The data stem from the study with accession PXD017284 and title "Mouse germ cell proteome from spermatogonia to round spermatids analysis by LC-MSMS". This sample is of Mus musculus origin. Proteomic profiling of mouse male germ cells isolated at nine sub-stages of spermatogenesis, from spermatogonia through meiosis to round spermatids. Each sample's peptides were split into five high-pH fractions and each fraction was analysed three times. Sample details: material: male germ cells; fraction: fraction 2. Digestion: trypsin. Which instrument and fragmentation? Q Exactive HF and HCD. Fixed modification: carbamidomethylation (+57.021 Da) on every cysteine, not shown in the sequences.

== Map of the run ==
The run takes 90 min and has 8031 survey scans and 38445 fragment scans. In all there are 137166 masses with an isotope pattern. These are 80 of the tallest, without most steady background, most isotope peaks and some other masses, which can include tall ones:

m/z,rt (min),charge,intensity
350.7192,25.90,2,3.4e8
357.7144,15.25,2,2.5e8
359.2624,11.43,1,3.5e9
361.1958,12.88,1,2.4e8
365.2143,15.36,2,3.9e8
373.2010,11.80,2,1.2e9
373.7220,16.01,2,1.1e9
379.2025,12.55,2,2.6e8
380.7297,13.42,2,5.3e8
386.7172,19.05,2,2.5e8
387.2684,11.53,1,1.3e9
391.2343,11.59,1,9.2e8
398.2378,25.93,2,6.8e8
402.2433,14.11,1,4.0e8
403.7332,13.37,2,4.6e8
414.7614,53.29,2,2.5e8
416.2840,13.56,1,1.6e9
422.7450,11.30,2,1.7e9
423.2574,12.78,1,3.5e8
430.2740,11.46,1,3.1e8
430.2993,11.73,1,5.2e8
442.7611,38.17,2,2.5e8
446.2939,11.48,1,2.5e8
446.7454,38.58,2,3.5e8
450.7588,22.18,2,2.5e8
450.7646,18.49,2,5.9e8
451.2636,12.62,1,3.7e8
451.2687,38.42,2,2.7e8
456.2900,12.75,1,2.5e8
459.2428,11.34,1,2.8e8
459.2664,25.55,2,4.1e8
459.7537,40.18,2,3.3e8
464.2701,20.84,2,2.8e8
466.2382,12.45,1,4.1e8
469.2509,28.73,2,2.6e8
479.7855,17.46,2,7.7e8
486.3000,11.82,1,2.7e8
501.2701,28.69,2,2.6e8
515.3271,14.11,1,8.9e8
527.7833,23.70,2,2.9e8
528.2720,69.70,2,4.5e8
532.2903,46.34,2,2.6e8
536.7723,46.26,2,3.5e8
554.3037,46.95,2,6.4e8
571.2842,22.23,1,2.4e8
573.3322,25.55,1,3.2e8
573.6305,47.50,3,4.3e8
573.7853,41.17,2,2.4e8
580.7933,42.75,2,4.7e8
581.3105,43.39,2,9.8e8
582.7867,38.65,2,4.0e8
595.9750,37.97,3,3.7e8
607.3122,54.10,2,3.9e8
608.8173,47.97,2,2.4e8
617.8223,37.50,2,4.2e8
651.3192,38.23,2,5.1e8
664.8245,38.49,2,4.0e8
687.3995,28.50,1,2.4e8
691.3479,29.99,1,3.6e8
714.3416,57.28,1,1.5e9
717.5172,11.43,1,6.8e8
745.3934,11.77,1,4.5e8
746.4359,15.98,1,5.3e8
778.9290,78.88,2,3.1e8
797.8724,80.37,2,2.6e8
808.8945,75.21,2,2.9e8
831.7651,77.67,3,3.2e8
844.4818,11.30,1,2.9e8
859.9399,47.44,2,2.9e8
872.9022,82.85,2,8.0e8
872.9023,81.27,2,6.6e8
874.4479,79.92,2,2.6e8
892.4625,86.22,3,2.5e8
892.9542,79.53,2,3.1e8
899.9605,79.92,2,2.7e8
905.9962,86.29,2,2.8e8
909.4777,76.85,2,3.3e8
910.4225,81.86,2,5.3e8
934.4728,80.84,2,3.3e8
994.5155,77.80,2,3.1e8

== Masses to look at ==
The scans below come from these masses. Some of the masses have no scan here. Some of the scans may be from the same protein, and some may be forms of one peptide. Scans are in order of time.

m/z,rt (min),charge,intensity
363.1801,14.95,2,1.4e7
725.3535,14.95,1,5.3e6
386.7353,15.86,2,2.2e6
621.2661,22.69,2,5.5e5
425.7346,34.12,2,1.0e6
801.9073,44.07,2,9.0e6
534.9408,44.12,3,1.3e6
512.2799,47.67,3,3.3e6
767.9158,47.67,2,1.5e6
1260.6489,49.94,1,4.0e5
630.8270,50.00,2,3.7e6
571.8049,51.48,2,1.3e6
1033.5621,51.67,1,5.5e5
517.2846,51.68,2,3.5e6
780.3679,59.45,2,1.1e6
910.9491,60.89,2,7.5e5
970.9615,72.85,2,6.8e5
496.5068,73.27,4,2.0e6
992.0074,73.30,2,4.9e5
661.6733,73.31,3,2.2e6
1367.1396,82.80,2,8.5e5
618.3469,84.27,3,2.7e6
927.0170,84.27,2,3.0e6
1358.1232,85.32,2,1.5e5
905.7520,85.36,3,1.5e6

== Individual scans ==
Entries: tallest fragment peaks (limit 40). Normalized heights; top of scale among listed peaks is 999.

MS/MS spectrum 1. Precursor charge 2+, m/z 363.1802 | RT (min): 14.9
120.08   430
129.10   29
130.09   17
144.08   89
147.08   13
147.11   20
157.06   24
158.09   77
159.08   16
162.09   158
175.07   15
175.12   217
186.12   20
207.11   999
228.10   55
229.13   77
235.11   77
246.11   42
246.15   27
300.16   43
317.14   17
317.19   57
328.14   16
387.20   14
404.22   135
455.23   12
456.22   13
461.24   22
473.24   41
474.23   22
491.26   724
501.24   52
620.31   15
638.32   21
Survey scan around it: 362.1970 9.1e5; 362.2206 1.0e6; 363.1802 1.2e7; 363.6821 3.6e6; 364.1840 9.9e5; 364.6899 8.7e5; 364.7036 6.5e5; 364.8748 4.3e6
Marked peaks: y1 (175.12), y2 (246.15), y3 (317.19), y4 (404.22), y5 (491.26), y6 (638.32), b2 (235.11), y1-NH3 (158.09), y2-NH3 (229.13), y3-NH3 (300.16), y4-NH3 (387.20), y5-H2O (473.24), y5-NH3 (474.23), y6-H2O (620.31), a2 (207.11), internal SS-CO (147.08), internal SS-H2O (157.06), internal SA (159.08), internal SS (175.07), internal SSA-H2O (228.10), internal SSA (246.11), internal SSAA (317.14), imm F (120.08)
Interpretation: SFSSAAR (prob. 0.99)

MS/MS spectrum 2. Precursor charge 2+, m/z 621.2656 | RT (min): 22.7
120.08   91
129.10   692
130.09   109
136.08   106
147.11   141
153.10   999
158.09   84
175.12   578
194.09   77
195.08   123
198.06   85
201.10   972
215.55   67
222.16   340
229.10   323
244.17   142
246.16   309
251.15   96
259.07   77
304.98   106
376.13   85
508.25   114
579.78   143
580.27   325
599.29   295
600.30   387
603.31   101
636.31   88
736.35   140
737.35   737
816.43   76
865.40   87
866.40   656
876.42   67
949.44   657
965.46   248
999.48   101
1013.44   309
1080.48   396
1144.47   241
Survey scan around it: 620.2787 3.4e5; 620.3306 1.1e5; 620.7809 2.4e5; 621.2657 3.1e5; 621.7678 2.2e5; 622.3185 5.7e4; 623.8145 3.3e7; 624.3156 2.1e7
Marked peaks: y1 (175.12), y4 (508.25), y5 (636.31), y6 (737.35), y7 (866.40), y8 (1013.44), y9 (1144.47), b2 (229.10), b3 (376.13), y1-NH3 (158.09), y8-CH4SO (949.44), y9-CH4SO (1080.48), a2 (201.10)
Interpretation: PMM[Oxidation]ETQMTTR (prob. 0.99)

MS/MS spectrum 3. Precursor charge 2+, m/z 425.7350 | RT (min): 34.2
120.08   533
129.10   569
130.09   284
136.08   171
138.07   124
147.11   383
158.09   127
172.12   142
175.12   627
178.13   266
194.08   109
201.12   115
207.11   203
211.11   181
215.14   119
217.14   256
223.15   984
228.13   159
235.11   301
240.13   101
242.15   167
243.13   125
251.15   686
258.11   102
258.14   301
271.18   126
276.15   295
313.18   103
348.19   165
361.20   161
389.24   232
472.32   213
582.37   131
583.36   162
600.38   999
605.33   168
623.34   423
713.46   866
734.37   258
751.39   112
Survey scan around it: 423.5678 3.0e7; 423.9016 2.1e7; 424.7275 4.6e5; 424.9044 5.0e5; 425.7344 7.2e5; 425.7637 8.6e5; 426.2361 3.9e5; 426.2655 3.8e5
Marked peaks: y1 (147.11), y2 (276.15), y3 (389.24), y5 (623.34), y6 (751.39), b2 (228.13), y1-H2O (129.10), y1-NH3 (130.09), y2-H2O (258.14), y5-H2O (605.33), y6-NH3 (734.37), b2-NH3 (211.11), internal SFL (348.19), imm F (120.08)
Interpretation: VQSFLEK (prob. 0.99)

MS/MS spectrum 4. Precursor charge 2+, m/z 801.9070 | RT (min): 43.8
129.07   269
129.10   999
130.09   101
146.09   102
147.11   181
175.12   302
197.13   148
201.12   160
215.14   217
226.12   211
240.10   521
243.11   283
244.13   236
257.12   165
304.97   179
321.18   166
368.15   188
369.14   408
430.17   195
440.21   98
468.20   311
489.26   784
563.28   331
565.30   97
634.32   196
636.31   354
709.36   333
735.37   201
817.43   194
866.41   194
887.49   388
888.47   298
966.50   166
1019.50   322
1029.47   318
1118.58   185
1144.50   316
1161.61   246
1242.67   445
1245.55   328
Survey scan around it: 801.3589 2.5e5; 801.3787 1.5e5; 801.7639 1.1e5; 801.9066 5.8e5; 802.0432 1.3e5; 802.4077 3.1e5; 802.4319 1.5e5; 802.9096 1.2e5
Marked peaks: y1 (147.11), y3 (321.18), y5 (489.26), y9 (817.43), y10 (888.47), y12 (1118.58), b2 (257.12), y1-H2O (129.10), y1-NH3 (130.09), b2-NH3 (240.10), b3-H2O (368.15), b3-NH3 (369.14), b4-NH3 (468.20)
Interpretation: QQEVVMAGASLPASSK (prob. 0.99)
Likely also present: IDKTDYMVGSYGPR, 2+, precursor 801.38. Ions: y1 (175.12), y6 (636.31), y7 (735.37), y8 (866.41), y10 (1144.50), y11 (1245.55)

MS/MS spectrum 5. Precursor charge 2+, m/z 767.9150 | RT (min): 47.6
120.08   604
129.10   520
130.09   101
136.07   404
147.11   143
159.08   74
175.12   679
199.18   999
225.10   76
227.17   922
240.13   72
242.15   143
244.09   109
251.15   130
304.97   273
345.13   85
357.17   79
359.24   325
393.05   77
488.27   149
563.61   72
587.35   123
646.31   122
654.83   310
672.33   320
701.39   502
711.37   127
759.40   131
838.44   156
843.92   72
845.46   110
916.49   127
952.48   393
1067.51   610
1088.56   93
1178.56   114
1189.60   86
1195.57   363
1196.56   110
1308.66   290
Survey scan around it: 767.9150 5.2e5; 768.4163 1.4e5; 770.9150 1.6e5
Marked peaks: y1 (175.12), y3 (359.24), y4 (488.27), y5 (587.35), y6 (701.39), y7 (838.44), y8 (952.48), y9 (1067.51), y10 (1195.57), y11 (1308.66), y11^2 (654.83), y12^2 (711.37), b2 (227.17), y10-NH3 (1178.56), y11-NH3^2 (646.31), a2 (199.18), prec-NH3^2 (759.40), internal LQ (242.15), internal QD (244.09), internal LQD (357.17)
Interpretation: LLLQDNHNVEALR (prob. 0.99)

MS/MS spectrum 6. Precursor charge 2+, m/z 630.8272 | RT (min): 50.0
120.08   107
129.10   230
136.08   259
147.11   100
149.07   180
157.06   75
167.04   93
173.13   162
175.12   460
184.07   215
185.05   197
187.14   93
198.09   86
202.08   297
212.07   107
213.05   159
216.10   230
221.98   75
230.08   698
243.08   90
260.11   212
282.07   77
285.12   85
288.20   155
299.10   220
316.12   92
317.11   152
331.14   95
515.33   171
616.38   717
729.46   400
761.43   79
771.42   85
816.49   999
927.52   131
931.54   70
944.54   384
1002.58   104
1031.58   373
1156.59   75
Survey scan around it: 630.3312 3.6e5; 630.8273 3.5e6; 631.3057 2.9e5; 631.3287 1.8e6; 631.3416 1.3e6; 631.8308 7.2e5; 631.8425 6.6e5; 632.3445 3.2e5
Marked peaks: y1 (175.12), y2 (288.20), y4 (515.33), y5 (616.38), y6 (729.46), y7 (816.49), y8 (944.54), y9 (1031.58), b2 (230.08), b3 (317.11), y8-NH3 (927.52), b2-H2O (212.07), b2-NH3 (213.05), b3-H2O (299.10), a2 (202.08), internal SQ-H2O (198.09), internal SQ (216.10)
Interpretation: NDSQSITNIIR (prob. 0.99)

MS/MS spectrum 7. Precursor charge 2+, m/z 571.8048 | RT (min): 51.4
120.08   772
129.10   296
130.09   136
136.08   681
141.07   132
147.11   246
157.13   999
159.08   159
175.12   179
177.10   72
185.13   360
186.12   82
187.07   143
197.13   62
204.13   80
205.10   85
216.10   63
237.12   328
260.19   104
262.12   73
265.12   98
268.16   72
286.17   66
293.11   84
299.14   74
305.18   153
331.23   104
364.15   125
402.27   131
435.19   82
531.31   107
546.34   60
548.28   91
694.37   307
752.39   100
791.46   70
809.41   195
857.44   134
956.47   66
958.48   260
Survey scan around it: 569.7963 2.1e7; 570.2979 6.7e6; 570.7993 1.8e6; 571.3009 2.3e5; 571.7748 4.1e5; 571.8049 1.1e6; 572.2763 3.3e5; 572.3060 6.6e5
Marked peaks: y1 (147.11), y2 (260.19), y3 (331.23), y4 (402.27), y5 (531.31), y6 (694.37), y7 (857.44), y8 (958.48), b2 (185.13), b3 (286.17), y1-H2O (129.10), y1-NH3 (130.09), b3-H2O (268.16), a2 (157.13), internal TY-CO (237.12), internal TY (265.12), internal YE (293.11), internal YEA (364.15), internal YEAA (435.19), imm Y (136.08)
Interpretation: AITYYEAALK (prob. 0.99)

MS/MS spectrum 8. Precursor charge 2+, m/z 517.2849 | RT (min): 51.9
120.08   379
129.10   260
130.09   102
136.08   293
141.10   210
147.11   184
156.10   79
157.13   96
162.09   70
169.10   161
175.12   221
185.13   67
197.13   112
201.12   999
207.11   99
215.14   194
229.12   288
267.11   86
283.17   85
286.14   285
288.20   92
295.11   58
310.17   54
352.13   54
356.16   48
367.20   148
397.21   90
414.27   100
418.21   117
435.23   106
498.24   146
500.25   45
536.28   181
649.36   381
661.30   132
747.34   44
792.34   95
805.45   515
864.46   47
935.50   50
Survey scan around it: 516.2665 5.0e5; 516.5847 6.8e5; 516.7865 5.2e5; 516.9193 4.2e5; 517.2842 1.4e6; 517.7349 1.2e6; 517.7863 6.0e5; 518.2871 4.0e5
Marked peaks: y1 (175.12), y3 (435.23), y4 (536.28), y5 (649.36), y7 (805.45), b2 (229.12), b3 (286.14), y3-NH3 (418.21), b4-H2O (367.20), a2 (201.12), internal IT-H2O (197.13), internal IT (215.14), imm Y (136.08)
Interpretation: DIGVITPYR (prob. 0.99)

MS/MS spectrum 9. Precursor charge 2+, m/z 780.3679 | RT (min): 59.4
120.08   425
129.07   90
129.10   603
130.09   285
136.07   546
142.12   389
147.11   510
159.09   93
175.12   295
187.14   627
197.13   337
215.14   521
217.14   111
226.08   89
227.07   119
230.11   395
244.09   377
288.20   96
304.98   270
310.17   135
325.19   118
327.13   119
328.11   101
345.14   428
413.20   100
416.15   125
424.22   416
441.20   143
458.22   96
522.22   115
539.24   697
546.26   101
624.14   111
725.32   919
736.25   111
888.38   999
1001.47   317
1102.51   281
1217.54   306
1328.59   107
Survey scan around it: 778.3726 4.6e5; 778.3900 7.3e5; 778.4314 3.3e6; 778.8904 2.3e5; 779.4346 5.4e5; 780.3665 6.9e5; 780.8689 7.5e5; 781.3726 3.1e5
Marked peaks: y1 (147.11), y2 (310.17), y3 (424.22), y4 (539.24), y5 (725.32), y6 (888.38), y7 (1001.47), y8 (1102.51), y9 (1217.54), b2 (215.14), b4 (458.22), y1-H2O (129.10), y1-NH3 (130.09), y4-NH3 (522.22), y10-NH3 (1328.59), b2-H2O (197.13), b3-H2O (325.19), b4-NH3 (441.20), a2 (187.14), internal TQ (230.11), internal QD (244.09), internal TQD-H2O (327.13), internal TQD (345.14), internal WN[Deamidated]N (416.15), imm Y (136.07), imm W (159.09)
Interpretation: ITQDTLYWN[Deamidated]NYK (prob. 0.90) or ITQDTLYWNN[Deamidated]YK (prob. 0.05)

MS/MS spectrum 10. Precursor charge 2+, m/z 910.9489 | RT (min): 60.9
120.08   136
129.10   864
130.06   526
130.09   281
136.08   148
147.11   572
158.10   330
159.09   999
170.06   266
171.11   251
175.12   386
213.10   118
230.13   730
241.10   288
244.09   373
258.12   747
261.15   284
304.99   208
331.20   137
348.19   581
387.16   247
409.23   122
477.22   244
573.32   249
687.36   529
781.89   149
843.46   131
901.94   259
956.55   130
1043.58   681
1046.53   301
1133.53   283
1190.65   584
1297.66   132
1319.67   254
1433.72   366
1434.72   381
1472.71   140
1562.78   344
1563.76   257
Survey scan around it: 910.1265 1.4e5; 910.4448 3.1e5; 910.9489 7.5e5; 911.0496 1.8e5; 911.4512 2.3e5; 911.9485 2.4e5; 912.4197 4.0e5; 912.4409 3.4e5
Marked peaks: y1 (147.11), y2 (261.15), y3 (348.19), y4 (477.22), y6 (687.36), y7 (843.46), y8 (956.55), y9 (1043.58), y10 (1190.65), y12 (1433.72), y13 (1562.78), y13^2 (781.89), b2 (258.12), b3 (387.16), b9 (1133.53), b12 (1472.71), y1-H2O (129.10), y1-NH3 (130.09), a2 (230.13), prec-NH3^2 (901.94), internal EN (244.09), imm F (120.08), imm W (159.09), y12 isotope (1434.72)
Interpretation: WAENEFSLRPIESNK via the M+1 peak (prob. 0.99)

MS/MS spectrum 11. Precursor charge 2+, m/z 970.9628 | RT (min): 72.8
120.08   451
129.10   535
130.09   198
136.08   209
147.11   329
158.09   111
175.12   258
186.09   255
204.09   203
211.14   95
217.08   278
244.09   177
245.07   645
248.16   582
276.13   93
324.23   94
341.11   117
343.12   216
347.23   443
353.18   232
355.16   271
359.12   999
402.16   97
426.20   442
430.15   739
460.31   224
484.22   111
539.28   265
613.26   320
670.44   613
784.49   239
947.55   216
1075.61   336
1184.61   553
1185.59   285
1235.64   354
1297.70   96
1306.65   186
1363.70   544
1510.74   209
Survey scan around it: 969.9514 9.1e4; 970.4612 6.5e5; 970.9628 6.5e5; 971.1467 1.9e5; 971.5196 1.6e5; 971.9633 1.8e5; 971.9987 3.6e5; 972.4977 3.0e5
Marked peaks: y1 (147.11), y2 (248.16), y3 (347.23), y4 (460.31), y6 (670.44), y7 (784.49), y8 (947.55), y10 (1075.61), y11 (1235.64), y13 (1363.70), y14 (1510.74), b2 (245.07), b3 (359.12), b4 (430.15), y1-H2O (129.10), y1-NH3 (130.09), b3-H2O (341.11), a2 (217.08), a4 (402.16), internal NA-CO (158.09), internal NA (186.09), internal PL (211.14), internal EN (244.09), internal AFG (276.13), internal PLL (324.23), imm F (120.08), imm Y (136.08)
Interpretation: DENAFGACGAYNPLLVTK via the M+1 peak (prob. 0.99)

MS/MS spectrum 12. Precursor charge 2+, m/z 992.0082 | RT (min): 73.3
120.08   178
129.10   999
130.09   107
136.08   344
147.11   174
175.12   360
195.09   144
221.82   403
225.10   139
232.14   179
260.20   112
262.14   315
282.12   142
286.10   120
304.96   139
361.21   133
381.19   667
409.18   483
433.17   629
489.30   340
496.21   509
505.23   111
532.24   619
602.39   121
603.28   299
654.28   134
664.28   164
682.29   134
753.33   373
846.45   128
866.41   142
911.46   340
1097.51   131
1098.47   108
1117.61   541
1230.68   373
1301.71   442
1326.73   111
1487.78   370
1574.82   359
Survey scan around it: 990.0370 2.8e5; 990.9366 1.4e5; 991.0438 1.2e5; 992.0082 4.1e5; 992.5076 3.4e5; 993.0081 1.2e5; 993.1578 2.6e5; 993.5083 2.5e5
Marked peaks: y1 (147.11), y2 (262.14), y3 (361.21), y4 (489.30), y5 (602.39), y7 (846.45), y10 (1117.61), y11 (1230.68), y12 (1301.71), y14 (1574.82), b4 (409.18), b5 (496.21), b6 (682.29), b7 (753.33), b8 (866.41), y1-H2O (129.10), y1-NH3 (130.09), b6-H2O (664.28), a4 (381.19), internal GH (195.09), internal HS (225.10), internal GHS (282.12)
Interpretation: VDGHSWALSAIDELKVDK (prob. 0.99)

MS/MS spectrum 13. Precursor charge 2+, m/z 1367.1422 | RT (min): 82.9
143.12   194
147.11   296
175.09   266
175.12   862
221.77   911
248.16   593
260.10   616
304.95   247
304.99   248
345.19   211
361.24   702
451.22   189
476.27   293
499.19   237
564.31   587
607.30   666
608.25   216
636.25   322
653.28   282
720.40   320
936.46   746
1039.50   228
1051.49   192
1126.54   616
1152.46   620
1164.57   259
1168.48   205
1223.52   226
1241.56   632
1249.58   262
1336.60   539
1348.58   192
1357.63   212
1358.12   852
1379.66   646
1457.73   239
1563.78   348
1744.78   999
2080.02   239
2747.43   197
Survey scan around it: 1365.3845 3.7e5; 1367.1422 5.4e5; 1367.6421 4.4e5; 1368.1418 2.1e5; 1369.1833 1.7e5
Marked peaks: y1 (147.11), y2 (248.16), y3 (361.24), y4 (476.27), y5 (607.30), y6 (720.40), y8 (936.46), y9 (1051.49), y10 (1164.57), y12 (1379.66), y14 (1563.78), y19 (2080.02), b5 (653.28), b4-NH3 (499.19), b5-NH3 (636.25), b10-NH3 (1152.46), b11-NH3 (1223.52), b12-NH3 (1336.60), prec-H2O^2 (1357.63), prec-NH3^2 (1358.12)
Interpretation: QYSHHSSVQDAISQLDSELMDITK via the M+1 peak (prob. 0.99)

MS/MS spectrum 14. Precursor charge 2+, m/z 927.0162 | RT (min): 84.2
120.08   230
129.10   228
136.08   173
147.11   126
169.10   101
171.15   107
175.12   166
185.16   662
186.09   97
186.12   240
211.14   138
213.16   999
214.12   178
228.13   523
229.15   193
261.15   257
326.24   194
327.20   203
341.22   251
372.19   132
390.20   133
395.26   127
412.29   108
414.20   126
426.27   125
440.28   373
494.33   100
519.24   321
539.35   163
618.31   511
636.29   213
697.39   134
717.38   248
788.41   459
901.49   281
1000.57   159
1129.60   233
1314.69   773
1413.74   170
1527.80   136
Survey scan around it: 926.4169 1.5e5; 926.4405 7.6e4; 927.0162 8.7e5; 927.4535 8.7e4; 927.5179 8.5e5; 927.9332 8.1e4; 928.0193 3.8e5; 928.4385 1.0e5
Marked peaks: y1 (147.11), y2 (261.15), y3 (390.20), y4 (519.24), y5 (618.31), y6 (717.38), y7 (788.41), y8 (901.49), y9 (1000.57), y10 (1129.60), y12 (1314.69), y13 (1413.74), y14 (1527.80), b2 (213.16), b3 (326.24), b4 (440.28), b5 (539.35), y1-H2O (129.10), y3-H2O (372.19), a2 (185.16), a4 (412.29), internal GQ (186.09), internal NV-CO (186.12), internal NV (214.12), internal LN (228.13), internal LNV (327.20), internal LLN (341.22), internal VGQE (414.20)
Interpretation: VLLNVGQEVIAVVEENK (prob. 0.99)

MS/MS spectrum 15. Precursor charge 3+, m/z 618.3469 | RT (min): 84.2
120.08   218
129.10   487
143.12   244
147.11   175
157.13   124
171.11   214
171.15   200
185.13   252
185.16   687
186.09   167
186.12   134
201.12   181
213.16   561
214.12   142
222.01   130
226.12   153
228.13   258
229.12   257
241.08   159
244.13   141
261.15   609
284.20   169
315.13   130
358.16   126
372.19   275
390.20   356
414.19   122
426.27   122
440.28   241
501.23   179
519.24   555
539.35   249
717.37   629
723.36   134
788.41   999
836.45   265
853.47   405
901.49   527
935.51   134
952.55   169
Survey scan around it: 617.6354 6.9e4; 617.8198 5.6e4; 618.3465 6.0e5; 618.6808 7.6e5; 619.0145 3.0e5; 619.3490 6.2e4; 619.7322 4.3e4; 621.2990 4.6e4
The same neutral mass as scan 14, at another charge and at about the same time. Recurring here: that scan's b5, y1, y2, y3, y4, y6, y7 and y8.
Marked peaks: y1 (147.11), y2 (261.15), y3 (390.20), y4 (519.24), y6 (717.37), y7 (788.41), y8 (901.49), b2 (213.16), b4 (440.28), b5 (539.35), b8 (853.47), b9 (952.55), y1-H2O (129.10), y2-NH3 (244.13), y3-H2O (372.19), y4-H2O (501.23), b8-NH3 (836.45), b9-NH3 (935.51), a2 (185.16), internal AV-CO (143.12), internal IA-CO (157.13), internal AV (171.11), internal IA (185.13), internal GQ (186.09), internal NV-CO (186.12), internal EV-CO (201.12), internal NV (214.12), internal LN (228.13), internal EV (229.12), internal VIA (284.20), internal GQE (315.13), internal VEE (358.16), internal VGQE (414.19)
Interpretation: VLLNVGQEVIAVVEENK (prob. 0.99)

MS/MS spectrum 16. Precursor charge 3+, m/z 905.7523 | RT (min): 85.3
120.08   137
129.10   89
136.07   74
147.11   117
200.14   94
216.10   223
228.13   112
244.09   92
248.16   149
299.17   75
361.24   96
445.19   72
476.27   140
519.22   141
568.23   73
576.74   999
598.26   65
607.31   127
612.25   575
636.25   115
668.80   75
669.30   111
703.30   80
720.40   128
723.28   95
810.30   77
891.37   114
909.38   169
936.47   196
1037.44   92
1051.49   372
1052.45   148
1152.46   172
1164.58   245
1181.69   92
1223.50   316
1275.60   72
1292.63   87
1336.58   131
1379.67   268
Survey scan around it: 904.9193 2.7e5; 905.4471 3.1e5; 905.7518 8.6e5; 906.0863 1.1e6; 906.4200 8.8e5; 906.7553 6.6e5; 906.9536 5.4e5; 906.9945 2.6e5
Marked peaks: y1 (147.11), y2 (248.16), y3 (361.24), y4 (476.27), y5 (607.31), y6 (720.40), y8 (936.47), y9 (1051.49), y10 (1164.58), y11 (1292.63), y12 (1379.67), b5 (636.25), b6 (723.28), b8 (909.38), b9 (1037.44), b9^2 (519.22), b10 (1152.46), b10^2 (576.74), b11 (1223.50), b11^2 (612.25), b12 (1336.58), b12^2 (668.80), y1-H2O (129.10), y11-NH3 (1275.60), b8-H2O (891.37), b10-NH3^2 (568.23), b13-H2O^2 (703.30), internal VQ-CO (200.14), internal SQ (216.10), internal VQ (228.13), internal QD (244.09), internal LDSE (445.19), imm Y (136.07), b12^2 isotope (669.30)
Interpretation: [Gln->pyro-Glu]-QYSHHSSVQDAISQLDSELMDITK (prob. 0.99)

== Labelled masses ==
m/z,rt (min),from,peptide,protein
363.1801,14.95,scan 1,SFSSAAR,Nup155
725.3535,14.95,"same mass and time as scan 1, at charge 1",SFSSAAR,Nup155
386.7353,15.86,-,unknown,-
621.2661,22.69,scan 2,PMM[Oxidation]ETQMTTR,Nup155
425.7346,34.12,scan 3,VQSFLEK,Ttc21b
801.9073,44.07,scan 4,QQEVVMAGASLPASSK,Acbd3
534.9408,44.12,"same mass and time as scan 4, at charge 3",QQEVVMAGASLPASSK,Acbd3
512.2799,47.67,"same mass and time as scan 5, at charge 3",LLLQDNHNVEALR,Ttc21b
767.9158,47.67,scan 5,LLLQDNHNVEALR,Ttc21b
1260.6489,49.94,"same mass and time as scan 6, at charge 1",NDSQSITNIIR,Mov10l1
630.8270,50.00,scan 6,NDSQSITNIIR,Mov10l1
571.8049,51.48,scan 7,AITYYEAALK,Ttc21b
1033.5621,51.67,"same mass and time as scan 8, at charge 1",DIGVITPYR,Mov10l1
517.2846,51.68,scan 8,DIGVITPYR,Mov10l1
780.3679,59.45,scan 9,ITQDTLYWN[Deamidated]NYK (site uncertain),Utp15
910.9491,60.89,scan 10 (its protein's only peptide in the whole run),WAENEFSLRPIESNK via the M+1 peak,Etv6 (rests on one peptide)
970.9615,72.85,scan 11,DENAFGACGAYNPLLVTK via the M+1 peak,Mov10l1
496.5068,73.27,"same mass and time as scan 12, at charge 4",VDGHSWALSAIDELKVDK,Nup155
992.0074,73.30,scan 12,VDGHSWALSAIDELKVDK,Nup155
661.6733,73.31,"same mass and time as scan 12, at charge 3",VDGHSWALSAIDELKVDK,Nup155
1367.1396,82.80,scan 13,QYSHHSSVQDAISQLDSELMDITK via the M+1 peak,Nup155
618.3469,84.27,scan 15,VLLNVGQEVIAVVEENK,Mov10l1
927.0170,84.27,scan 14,VLLNVGQEVIAVVEENK,Mov10l1
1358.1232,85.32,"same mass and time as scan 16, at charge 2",[Gln->pyro-Glu]-QYSHHSSVQDAISQLDSELMDITK,Nup155
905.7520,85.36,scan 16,[Gln->pyro-Glu]-QYSHHSSVQDAISQLDSELMDITK,Nup155

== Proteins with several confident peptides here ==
- Scans 1, 2, 12, 13 and 16: 4 peptides of Nuclear pore complex protein Nup155 (Nup155, Q99P88). These scans cover residues 444-471, 1090-1096 and 1164-1187 of its 1391 residues.
- Scans 3, 5 and 7: 3 peptides of Tetratricopeptide repeat protein 21B (Ttc21b, Q0HA38). These scans cover residues 238-250, 309-315 and 774-783 of its 1315 residues.
- Scans 6, 8, 11, 14 and 15: 4 peptides of RNA helicase Mov10l1 (Mov10l1, Q99MV5). These scans cover residues 17-33, 644-654, 952-969 and 1064-1072 of its 1187 residues.